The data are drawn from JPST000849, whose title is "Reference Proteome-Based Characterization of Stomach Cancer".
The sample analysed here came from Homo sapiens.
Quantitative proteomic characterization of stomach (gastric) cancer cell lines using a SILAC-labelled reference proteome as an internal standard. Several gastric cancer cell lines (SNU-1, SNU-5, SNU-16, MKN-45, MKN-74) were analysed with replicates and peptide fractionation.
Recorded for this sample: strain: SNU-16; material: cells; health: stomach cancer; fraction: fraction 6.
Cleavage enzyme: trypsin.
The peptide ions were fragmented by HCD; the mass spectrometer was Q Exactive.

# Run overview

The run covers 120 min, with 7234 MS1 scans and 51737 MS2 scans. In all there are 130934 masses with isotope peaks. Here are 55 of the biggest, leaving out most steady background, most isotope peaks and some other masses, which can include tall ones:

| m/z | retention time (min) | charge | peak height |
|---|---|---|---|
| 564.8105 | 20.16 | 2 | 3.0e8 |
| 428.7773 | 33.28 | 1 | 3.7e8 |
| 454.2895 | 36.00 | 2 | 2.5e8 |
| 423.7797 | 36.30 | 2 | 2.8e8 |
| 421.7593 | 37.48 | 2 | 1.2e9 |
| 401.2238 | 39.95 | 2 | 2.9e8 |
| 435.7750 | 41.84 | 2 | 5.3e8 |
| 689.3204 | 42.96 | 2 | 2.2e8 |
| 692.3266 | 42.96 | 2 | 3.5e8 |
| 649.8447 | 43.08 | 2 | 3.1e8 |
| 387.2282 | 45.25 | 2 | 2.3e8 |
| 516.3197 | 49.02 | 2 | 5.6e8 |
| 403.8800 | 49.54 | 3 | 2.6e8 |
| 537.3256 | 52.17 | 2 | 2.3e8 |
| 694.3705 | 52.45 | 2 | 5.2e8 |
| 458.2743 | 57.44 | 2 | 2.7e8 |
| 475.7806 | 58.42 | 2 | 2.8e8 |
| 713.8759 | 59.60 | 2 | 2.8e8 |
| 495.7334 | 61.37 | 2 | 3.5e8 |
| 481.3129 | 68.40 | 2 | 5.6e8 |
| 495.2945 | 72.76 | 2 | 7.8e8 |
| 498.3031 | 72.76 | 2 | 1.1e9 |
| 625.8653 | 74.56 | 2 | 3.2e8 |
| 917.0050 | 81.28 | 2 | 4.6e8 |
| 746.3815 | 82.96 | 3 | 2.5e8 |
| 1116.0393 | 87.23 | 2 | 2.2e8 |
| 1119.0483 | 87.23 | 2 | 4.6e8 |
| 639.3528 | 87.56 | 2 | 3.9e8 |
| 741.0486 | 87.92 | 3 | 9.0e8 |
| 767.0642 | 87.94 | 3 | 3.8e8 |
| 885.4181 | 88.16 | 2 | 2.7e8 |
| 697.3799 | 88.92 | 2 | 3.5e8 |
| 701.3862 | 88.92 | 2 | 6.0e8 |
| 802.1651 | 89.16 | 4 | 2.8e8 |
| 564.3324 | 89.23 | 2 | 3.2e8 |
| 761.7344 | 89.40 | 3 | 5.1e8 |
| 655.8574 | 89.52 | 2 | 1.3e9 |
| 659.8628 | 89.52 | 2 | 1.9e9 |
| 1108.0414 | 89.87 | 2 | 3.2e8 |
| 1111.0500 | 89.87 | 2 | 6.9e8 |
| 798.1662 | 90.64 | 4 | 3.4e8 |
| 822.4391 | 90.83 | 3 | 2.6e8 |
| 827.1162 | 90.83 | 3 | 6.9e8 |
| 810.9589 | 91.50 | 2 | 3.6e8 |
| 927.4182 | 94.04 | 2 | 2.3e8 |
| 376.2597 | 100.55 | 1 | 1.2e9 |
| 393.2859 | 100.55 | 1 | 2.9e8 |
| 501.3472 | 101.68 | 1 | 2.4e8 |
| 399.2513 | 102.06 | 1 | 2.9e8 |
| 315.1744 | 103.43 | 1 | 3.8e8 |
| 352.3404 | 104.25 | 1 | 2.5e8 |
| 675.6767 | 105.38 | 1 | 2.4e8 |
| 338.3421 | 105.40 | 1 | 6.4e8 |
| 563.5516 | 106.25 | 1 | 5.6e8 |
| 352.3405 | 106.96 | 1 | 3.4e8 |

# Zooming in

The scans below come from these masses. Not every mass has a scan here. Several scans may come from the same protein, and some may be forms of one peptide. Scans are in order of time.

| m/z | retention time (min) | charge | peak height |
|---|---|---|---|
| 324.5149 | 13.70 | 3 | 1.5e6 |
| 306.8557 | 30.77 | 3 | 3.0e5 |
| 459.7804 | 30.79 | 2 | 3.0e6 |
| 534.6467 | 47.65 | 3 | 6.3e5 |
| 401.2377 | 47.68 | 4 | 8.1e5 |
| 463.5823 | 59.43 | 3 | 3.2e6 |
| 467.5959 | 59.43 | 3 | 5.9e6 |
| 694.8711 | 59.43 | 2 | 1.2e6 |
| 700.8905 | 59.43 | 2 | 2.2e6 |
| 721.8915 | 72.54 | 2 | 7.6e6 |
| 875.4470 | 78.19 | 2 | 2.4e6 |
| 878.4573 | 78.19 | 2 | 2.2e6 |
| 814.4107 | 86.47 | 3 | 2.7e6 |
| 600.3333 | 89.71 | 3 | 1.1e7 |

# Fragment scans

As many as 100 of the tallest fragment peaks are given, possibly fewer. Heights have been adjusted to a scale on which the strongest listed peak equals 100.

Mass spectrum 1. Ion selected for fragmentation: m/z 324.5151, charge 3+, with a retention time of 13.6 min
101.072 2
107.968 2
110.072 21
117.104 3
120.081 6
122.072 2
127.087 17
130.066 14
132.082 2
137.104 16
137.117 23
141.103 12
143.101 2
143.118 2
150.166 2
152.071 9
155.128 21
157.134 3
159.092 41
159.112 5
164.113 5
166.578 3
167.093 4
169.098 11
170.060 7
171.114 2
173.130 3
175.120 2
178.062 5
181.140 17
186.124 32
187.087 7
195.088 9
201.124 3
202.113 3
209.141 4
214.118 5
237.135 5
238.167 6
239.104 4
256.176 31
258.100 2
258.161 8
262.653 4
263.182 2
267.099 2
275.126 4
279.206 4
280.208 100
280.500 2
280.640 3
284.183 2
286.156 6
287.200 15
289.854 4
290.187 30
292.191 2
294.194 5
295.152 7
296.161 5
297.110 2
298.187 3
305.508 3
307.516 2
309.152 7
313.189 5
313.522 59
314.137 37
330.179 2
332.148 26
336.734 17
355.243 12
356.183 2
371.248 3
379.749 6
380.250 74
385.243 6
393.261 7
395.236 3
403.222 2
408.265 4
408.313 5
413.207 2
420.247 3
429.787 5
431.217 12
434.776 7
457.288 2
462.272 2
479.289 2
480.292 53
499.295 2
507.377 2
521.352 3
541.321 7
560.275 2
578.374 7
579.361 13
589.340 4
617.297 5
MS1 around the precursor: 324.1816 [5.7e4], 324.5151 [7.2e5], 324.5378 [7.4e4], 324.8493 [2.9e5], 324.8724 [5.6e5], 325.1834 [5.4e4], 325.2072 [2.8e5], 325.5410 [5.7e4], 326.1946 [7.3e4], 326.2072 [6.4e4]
Leading candidate: GHHVWVTK[Label:13C(6)15N(2)]
Estimated confidence: 99%
Alternatives: none in contention
Ion assignments:
- 110.072: imm. H
- 137.117: y1-18
- 155.128: y1
- 159.092: imm. W
- 166.578: b3^2+
- 167.093: a2
- 195.088: b2
- 238.167: y2-18
- 256.176: y2
- 262.653: y4-17^2+
- 305.508: y7^3+
- 309.152: b5^2+
- 314.137: b3-18
- 332.148: b3
- 355.243: y3
- 403.222: a4
- 413.207: b4-18
- 431.217: b4
- 541.321: y4
- 560.275: int(HHVW)
- 617.297: b5

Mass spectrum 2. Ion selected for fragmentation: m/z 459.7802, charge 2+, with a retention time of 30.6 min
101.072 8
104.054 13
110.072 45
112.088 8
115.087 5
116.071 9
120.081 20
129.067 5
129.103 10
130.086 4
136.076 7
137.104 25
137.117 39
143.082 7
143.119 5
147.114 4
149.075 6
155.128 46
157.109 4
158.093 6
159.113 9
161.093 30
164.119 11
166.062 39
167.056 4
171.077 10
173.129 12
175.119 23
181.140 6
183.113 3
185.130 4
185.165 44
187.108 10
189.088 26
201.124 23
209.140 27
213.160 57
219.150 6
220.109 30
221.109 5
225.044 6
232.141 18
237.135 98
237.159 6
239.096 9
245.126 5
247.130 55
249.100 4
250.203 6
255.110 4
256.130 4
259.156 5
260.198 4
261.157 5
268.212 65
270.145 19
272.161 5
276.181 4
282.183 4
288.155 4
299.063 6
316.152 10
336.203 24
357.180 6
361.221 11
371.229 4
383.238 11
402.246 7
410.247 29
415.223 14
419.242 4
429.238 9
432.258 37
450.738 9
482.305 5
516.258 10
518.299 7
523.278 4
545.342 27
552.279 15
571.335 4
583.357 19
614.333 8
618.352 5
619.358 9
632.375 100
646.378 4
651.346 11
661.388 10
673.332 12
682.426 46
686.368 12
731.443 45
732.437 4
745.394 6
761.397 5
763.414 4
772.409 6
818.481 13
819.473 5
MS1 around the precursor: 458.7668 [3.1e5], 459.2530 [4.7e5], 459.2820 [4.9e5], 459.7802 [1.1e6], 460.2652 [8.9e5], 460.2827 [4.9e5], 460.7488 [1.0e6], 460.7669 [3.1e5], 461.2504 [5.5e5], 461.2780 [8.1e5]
Leading candidate: VHVTVDLK[Label:13C(6)15N(2)]
Estimated confidence: 99%
Alternatives: none in contention
Ion assignments:
- 110.072: imm. H
- 137.117: y1-18
- 155.128: y1
- 209.140: a2
- 237.135: b2
- 250.203: y2-18
- 268.212: y2
- 316.152: int(TVD)
- 336.203: b3
- 383.238: y3
- 410.247: y7^2+
- 415.223: int(VTVD)
- 419.242: b4-18
- 429.238: int(TVDL)
- 482.305: y4
- 583.357: y5
- 651.346: b6
- 682.426: y6
- 819.473: y7

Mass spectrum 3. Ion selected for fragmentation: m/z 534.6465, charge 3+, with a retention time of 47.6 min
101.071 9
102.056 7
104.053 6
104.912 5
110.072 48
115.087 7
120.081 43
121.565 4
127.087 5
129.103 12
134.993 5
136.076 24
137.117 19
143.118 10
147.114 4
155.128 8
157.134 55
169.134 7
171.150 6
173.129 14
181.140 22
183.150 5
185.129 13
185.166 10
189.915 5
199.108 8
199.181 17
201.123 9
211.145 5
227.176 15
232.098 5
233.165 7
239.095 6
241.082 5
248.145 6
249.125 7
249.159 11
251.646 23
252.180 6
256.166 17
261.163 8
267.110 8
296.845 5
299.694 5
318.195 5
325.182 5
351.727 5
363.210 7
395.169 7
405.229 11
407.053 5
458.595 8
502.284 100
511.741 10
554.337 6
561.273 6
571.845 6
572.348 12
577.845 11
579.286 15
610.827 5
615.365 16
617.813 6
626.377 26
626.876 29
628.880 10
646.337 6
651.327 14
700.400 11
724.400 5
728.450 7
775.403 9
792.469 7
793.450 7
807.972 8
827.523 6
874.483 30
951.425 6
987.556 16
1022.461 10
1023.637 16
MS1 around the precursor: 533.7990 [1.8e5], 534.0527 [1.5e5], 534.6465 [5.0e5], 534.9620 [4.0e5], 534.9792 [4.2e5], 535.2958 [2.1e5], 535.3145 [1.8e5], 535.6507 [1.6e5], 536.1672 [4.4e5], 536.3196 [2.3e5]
Leading candidate: AIQEHPVVLLPSHR[Label:13C(6)]
Estimated confidence: 99%
Alternatives: none in contention
Ion assignments:
- 101.071: imm. Q
- 102.056: imm. E
- 110.072: imm. H
- 157.134: a2
- 181.140: y1
- 183.150: int(LP-28)
- 185.129: b2
- 199.181: int(LL-28)
- 211.145: int(LP)
- 227.176: int(LL)
- 251.646: y4^2+
- 267.110: int(EH)
- 318.195: y2
- 395.169: int(QEH)
- 405.229: y3
- 502.284: y4
- 561.273: b5-18
- 571.845: y10-18^2+
- 572.348: y10-17^2+
- 579.286: b5
- 615.365: y5
- 700.400: y12-18^2+
- 728.450: y6
- 775.403: b7
- 827.523: y7
- 874.483: b8
- 987.556: b9
- 1023.637: y9

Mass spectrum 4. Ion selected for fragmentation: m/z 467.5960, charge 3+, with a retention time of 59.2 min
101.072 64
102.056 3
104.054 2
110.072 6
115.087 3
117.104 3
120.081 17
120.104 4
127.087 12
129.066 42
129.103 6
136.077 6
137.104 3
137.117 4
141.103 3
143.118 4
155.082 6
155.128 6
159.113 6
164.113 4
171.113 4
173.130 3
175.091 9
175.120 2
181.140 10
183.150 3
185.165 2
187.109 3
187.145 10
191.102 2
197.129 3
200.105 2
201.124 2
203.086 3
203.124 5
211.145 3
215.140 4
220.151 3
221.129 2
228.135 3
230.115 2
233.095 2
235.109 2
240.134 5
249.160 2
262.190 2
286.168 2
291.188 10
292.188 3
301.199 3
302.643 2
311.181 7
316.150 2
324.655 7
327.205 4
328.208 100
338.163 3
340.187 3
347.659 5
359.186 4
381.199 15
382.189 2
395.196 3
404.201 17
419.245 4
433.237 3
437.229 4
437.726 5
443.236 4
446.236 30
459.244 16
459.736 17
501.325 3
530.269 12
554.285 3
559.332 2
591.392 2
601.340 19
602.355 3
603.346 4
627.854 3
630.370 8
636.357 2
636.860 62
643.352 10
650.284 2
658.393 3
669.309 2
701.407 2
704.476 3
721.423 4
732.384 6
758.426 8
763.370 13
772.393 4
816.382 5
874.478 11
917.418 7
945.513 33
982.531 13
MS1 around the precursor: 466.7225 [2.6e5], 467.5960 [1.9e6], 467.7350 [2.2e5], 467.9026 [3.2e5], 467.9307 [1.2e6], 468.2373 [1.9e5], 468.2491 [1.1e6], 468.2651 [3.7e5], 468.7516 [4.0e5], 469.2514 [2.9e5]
Leading candidate: GAAGR[Label:13C(6)]PLELSDFR[Label:13C(6)]
Estimated confidence: 99%
Alternatives: none in contention
Ion assignments:
- 101.072: a2
- 102.056: imm. E
- 120.081: imm. F
- 129.066: b2
- 164.113: y1-17
- 181.140: y1
- 183.150: int(PL-28)
- 200.105: b3
- 201.124: b5-18^2+
- 211.145: int(PL)
- 220.151: int(GR[Label:13C(6)])
- 291.188: int(AGR[Label:13C(6)])
- 311.181: y2-17
- 316.150: int(LSD)
- 328.208: y2
- 340.187: int(PLE)
- 419.245: b5
- 443.236: y3
- 530.269: y4
- 601.340: y10^2+
- 627.854: y11-18^2+
- 636.860: y11^2+
- 643.352: y5
- 758.426: b8
- 772.393: y6
- 982.531: y8

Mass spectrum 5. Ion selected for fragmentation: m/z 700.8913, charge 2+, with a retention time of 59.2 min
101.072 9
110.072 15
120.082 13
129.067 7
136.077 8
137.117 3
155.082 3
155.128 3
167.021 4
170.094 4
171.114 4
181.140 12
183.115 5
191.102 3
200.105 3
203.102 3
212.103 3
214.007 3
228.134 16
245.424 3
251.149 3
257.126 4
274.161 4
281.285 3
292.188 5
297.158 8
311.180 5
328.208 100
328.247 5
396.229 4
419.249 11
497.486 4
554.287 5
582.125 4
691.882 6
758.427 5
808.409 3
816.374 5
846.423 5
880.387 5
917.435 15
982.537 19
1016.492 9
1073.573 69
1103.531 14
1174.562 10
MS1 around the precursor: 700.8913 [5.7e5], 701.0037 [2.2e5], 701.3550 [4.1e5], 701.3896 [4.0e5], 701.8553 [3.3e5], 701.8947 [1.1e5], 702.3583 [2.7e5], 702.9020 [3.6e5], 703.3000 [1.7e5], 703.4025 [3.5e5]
Same neutral mass as scan 4, at another charge and at about the same time. The peaks in common include that scan's b2, b3, b5, b8, y1, y2 and y8.
Leading candidate: GAAGR[Label:13C(6)]PLELSDFR[Label:13C(6)]
Estimated confidence: 99%
Alternatives: none in contention
Ion assignments:
- 101.072: a2
- 120.082: imm. F
- 129.067: b2
- 181.140: y1
- 200.105: b3
- 257.126: b4
- 311.180: y2-17
- 328.208: y2
- 419.249: b5
- 691.882: precursor-18^2+
- 758.427: b8
- 982.537: y8
- 1073.573: b11

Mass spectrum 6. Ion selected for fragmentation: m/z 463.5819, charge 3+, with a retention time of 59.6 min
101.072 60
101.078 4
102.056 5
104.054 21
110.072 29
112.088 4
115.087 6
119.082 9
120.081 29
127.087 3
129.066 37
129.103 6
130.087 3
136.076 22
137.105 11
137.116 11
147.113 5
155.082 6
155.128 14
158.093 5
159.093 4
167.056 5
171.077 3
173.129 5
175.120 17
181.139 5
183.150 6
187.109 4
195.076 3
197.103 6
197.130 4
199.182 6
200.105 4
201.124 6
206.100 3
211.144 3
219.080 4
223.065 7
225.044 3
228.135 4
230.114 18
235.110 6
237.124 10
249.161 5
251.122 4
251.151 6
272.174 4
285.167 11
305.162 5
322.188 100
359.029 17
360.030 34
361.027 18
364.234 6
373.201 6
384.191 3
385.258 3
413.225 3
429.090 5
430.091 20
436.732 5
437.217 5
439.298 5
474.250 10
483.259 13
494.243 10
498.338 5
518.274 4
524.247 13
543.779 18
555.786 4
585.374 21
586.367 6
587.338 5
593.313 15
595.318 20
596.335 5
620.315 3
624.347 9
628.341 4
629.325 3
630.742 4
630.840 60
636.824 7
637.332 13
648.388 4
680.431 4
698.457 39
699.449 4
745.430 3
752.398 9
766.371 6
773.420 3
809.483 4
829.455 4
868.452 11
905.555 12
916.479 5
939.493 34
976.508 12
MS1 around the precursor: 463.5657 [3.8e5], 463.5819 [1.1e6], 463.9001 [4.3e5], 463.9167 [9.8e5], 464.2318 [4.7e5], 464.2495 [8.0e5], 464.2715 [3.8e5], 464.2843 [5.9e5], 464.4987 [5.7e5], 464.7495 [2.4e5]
Compared with scan 4, this peptide measures about 12.04 Da lighter. The peaks in common include that scan's b2 and b3. Shifted by that mass, divided by the ion's charge: scan 4's y10^2+ to 595.318, y11^2+ to 630.840.
Leading candidate: GAAGRPLELSDFR
Estimated confidence: 99%
Alternatives: none in contention
Ion assignments:
- 101.072: a2
- 102.056: imm. E
- 112.088: imm. R-17
- 120.081: imm. F
- 129.066: b2
- 158.093: y1-17
- 175.120: y1
- 200.105: b3
- 285.167: int(AGR)
- 305.162: y2-17
- 322.188: y2
- 413.225: b5
- 437.217: y3
- 524.247: y4
- 595.318: y10^2+
- 620.315: y5-17
- 630.840: y11^2+
- 637.332: y5
- 752.398: b8
- 766.371: y6
- 976.508: y8
Probably co-isolated: TQLSLLPR, 2+, precursor 464.29. Ions: b2 230.114, y2 272.174, y3 385.258, y4 498.338, y5 585.374, y6 698.457

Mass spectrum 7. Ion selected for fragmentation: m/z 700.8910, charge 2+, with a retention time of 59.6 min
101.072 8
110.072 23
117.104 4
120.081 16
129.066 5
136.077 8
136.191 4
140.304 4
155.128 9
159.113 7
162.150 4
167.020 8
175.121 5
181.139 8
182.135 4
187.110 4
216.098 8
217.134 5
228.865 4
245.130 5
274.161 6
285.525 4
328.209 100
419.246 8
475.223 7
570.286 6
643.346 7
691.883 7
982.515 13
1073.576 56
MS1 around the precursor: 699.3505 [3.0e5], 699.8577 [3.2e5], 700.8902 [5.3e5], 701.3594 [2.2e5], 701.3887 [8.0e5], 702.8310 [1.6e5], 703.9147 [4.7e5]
The same precursor as scan 5 and at about the same time. Recurring here: scan 5's b2, b5, b11, y1 and y2.
Leading candidate: GAAGR[Label:13C(6)]PLELSDFR[Label:13C(6)]
Estimated confidence: 75%
Alternatives: none of these - 25%
Ion assignments:
- 101.072: a2
- 120.081: imm. F
- 129.066: b2
- 181.139: y1
- 328.209: y2
- 419.246: b5
- 643.346: y5
- 691.883: precursor-18^2+
- 1073.576: b11

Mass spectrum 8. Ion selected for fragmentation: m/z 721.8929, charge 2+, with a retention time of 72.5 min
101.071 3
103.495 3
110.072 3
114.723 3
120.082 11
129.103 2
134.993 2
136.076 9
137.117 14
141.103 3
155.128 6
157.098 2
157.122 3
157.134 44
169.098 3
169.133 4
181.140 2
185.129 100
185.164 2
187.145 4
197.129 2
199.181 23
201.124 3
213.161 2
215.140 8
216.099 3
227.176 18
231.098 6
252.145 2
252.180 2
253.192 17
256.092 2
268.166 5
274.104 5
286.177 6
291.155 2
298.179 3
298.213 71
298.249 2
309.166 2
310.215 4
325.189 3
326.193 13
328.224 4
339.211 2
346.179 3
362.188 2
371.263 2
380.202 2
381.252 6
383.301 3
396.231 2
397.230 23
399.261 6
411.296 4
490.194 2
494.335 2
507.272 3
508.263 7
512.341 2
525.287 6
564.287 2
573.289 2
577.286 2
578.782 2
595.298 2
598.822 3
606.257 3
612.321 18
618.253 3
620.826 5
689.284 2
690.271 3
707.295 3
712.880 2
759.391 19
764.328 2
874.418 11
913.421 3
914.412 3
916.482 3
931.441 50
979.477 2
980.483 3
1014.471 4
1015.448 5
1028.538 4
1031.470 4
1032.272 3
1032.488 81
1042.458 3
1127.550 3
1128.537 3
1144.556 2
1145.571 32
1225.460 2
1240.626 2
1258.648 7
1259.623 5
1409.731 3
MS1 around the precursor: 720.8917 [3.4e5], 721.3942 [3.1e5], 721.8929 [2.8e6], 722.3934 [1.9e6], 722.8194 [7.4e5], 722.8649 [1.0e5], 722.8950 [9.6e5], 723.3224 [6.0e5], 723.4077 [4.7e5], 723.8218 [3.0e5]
Leading candidate: ALLLTGDFSQAGNK[Label:13C(6)15N(2)]
Estimated confidence: 99%
Alternatives: none in contention
Ion assignments:
- 101.071: imm. Q
- 120.082: imm. F
- 137.117: y1-18
- 155.128: y1
- 157.134: a2
- 185.129: b2
- 187.145: int(LT-28)
- 197.129: int(LT-18)
- 199.181: int(LL-28)
- 215.140: int(LT)
- 216.099: int(SQ)
- 227.176: int(LL)
- 252.145: y2-17
- 256.092: int(TGD-18)
- 274.104: int(TGD)
- 298.213: b3
- 309.166: y3-17
- 310.215: int(LLT-18)
- 326.193: y3
- 328.224: int(LLT)
- 380.202: y7^2+
- 383.301: a4
- 397.230: y4
- 411.296: b4
- 494.335: b5-18
- 508.263: y5-17
- 512.341: b5
- 525.287: y5
- 564.287: y11-18^2+
- 573.289: y11^2+
- 595.298: y6-17
- 612.321: y6
- 620.826: y12-18^2+
- 712.880: precursor-18^2+
- 759.391: y7
- 874.418: y8
- 913.421: y9-18
- 914.412: y9-17
- 931.441: y9
- 1014.471: y10-18
- 1028.538: b10-18
- 1032.488: y10
- 1127.550: y11-18
- 1128.537: y11-17
- 1145.571: y11
- 1258.648: y12

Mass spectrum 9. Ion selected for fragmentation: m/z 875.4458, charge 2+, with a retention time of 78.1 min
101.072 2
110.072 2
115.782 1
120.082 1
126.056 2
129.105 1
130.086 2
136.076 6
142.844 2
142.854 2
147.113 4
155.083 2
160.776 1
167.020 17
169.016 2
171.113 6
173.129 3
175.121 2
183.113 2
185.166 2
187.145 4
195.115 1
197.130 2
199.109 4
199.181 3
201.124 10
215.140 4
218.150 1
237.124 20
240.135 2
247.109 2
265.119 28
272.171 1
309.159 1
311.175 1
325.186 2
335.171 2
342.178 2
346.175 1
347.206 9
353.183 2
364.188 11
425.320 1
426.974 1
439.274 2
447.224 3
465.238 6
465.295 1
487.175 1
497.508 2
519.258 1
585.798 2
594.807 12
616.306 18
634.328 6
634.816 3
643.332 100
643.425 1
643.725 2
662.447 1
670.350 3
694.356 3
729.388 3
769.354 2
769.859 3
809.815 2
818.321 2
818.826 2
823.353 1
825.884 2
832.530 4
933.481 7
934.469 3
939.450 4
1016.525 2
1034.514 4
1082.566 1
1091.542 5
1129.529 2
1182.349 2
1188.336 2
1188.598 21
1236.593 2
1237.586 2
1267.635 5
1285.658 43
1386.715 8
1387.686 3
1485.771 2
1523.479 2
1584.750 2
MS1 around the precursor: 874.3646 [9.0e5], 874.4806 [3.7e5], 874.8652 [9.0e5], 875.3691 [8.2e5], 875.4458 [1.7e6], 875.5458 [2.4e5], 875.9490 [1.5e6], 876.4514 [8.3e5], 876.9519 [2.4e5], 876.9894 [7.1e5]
Leading candidate: TYVTPPGTGFLPGDTAR
Estimated confidence: 99%
Alternatives: none in contention
Ion assignments:
- 120.082: imm. F
- 136.076: imm. Y
- 155.083: int(PG)
- 171.113: int(TP-28)
- 173.129: int(VT-28)
- 175.121: y1
- 183.113: int(VT-18)
- 195.115: int(PP)
- 199.109: int(TP)
- 201.124: int(VT)
- 237.124: a2
- 247.109: b2-18
- 265.119: b2
- 346.175: b3-18
- 347.206: y3
- 353.183: int(TPPG)
- 364.188: b3
- 447.224: b4-18
- 465.238: b4
- 519.258: y5
- 585.798: y12-18^2+
- 594.807: y12^2+
- 616.306: y6
- 634.328: y13-18^2+
- 634.816: y13-17^2+
- 643.332: y13^2+
- 729.388: y7
- 933.481: y9
- 1016.525: y10-18
- 1091.542: y11
- 1188.598: y12
- 1267.635: y13-18
- 1285.658: y13
- 1386.715: y14
- 1485.771: y15

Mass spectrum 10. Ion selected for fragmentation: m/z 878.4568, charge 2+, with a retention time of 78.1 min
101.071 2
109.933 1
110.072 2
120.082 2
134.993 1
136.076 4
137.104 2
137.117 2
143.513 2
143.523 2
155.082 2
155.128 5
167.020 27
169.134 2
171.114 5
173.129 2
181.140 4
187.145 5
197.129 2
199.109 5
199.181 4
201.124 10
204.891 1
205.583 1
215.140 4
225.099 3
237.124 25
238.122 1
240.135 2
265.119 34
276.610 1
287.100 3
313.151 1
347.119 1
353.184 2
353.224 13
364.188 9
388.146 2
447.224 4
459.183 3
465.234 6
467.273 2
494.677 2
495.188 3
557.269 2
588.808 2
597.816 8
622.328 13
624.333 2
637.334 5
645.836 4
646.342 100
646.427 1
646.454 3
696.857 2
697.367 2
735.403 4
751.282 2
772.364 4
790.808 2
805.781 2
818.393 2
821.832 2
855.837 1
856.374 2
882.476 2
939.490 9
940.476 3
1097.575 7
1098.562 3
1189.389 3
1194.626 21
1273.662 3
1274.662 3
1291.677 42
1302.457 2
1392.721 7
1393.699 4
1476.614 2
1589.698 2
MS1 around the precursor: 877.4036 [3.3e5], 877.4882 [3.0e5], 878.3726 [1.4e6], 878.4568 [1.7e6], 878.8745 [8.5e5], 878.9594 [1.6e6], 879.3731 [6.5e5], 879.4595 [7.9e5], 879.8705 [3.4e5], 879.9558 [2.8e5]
Compared with scan 9, the neutral mass is about 6.02 Da heavier. Recurring here: scan 9's b2, b3 and b4. Moved by the same mass: scan 9's y1 to 181.140, y3 to 353.224, y6 to 622.328, y7 to 735.403, y9 to 939.490.
Leading candidate: TYVTPPGTGFLPGDTAR[Label:13C(6)]
Estimated confidence: 99%
Alternatives: none in contention
Ion assignments:
- 120.082: imm. F
- 136.076: imm. Y
- 155.082: int(PG)
- 171.114: int(TP-28)
- 173.129: int(VT-28)
- 181.140: y1
- 199.109: int(TP)
- 201.124: int(VT)
- 237.124: a2
- 265.119: b2
- 313.151: int(PGTG)
- 353.184: int(TPPG)
- 353.224: y3
- 364.188: b3
- 447.224: b4-18
- 465.234: b4
- 557.269: int(PPGTGF)
- 588.808: y12-18^2+
- 597.816: y12^2+
- 622.328: y6
- 637.334: y13-18^2+
- 646.342: y13^2+
- 696.857: y14^2+
- 735.403: y7
- 882.476: y8
- 939.490: y9
- 1097.575: y11
- 1194.626: y12
- 1273.662: y13-18
- 1274.662: y13-17
- 1291.677: y13
- 1392.721: y14

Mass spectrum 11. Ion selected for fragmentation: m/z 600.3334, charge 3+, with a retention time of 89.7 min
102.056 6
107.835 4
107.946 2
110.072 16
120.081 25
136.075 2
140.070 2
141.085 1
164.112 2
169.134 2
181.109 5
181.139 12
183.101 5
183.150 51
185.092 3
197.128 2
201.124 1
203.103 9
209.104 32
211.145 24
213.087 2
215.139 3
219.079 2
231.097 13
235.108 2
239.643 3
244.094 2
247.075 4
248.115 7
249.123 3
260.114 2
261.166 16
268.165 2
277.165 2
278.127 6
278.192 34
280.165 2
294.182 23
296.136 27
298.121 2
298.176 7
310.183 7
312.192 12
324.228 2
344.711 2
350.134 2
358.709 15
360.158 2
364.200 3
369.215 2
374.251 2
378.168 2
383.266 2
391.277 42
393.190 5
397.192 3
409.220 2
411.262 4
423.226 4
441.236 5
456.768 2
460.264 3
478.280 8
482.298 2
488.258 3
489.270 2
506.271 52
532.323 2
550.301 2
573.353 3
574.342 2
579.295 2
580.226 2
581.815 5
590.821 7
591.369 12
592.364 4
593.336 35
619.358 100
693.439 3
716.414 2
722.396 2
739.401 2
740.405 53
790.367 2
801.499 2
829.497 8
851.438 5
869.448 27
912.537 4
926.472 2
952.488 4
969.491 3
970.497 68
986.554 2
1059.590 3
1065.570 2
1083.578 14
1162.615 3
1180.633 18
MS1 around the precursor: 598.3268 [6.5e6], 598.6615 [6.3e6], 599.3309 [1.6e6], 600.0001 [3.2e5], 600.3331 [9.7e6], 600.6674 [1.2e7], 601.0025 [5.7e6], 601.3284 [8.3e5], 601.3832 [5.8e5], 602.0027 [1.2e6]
Leading candidate: HASPILPITEFSDIPR[Label:13C(6)]
Estimated confidence: 99%
Alternatives: none in contention
Ion assignments:
- 102.056: imm. E
- 110.072: imm. H
- 120.081: imm. F
- 164.112: y1-17
- 181.109: a2
- 181.139: y1
- 183.150: int(PI-28)
- 185.092: int(SP)
- 197.128: int(IT-18)
- 203.103: int(TE-28)
- 209.104: b2
- 211.145: int(PI)
- 213.087: int(TE-18)
- 215.139: int(IT)
- 231.097: int(TE)
- 235.108: int(FS)
- 261.166: y2-17
- 278.127: b3-18
- 278.192: y2
- 280.165: int(SPI-18)
- 294.182: int(PIT-18)
- 296.136: b3
- 298.176: int(SPI)
- 310.183: b6^2+
- 312.192: int(PIT)
- 324.228: int(PIL)
- 350.134: int(FSD)
- 358.709: b7^2+
- 360.158: int(TEF-18)
- 369.215: int(ASPI)
- 374.251: y3-17
- 378.168: int(TEF)
- 391.277: y3
- 393.190: b4
- 411.262: int(SPIL)
- 441.236: int(PITE)
- 456.768: b9-18^2+
- 478.280: a5
- 488.258: b5-18
- 506.271: b5
- 581.815: y10-18^2+
- 590.821: y10^2+
- 593.336: y5
- 619.358: b6
- 716.414: b7
- 722.396: y6-18
- 740.405: y6
- 801.499: a8
- 829.497: b8
- 851.438: y7-18
- 869.448: y7
- 912.537: b9-18
- 952.488: y8-18
- 970.497: y8
- 1059.590: b10
- 1065.570: y9-18
- 1083.578: y9
- 1162.615: y10-18
- 1180.633: y10

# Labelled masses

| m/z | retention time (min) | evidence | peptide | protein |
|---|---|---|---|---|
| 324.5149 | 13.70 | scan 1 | GHHVWVTK[Label:13C(6)15N(2)] | MRPL46 |
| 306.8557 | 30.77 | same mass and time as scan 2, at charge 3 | VHVTVDLK[Label:13C(6)15N(2)] | GMDS |
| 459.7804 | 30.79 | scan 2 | VHVTVDLK[Label:13C(6)15N(2)] | GMDS |
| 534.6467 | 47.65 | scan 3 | AIQEHPVVLLPSHR[Label:13C(6)] | GNPAT |
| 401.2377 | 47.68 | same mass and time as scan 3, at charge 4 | AIQEHPVVLLPSHR[Label:13C(6)] | GNPAT |
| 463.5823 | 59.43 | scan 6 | GAAGRPLELSDFR | TMPO |
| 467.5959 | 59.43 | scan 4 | GAAGR[Label:13C(6)]PLELSDFR[Label:13C(6)] | TMPO |
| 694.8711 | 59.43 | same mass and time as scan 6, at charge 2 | GAAGRPLELSDFR | TMPO |
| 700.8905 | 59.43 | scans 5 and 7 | GAAGR[Label:13C(6)]PLELSDFR[Label:13C(6)] | TMPO |
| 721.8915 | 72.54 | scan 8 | ALLLTGDFSQAGNK[Label:13C(6)15N(2)] | MRPL46 |
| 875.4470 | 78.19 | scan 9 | TYVTPPGTGFLPGDTAR | OSGEP |
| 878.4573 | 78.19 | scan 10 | TYVTPPGTGFLPGDTAR[Label:13C(6)] | OSGEP |
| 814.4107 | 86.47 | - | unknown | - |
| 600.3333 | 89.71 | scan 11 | HASPILPITEFSDIPR[Label:13C(6)] | TMPO |

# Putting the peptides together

- Scans 1 and 8: 2 peptides of Large ribosomal subunit protein mL46 (MRPL46, Q9H2W6). These scans cover residues 236-257 of its 279 residues.
- Scans 4, 5, 6 and 11: 2 peptides of Lamina-associated polypeptide 2, isoforms beta/gamma (TMPO, P42167). These scans cover residues 304-319 and 369-381 of its 454 residues. Scan 7 may belong here too.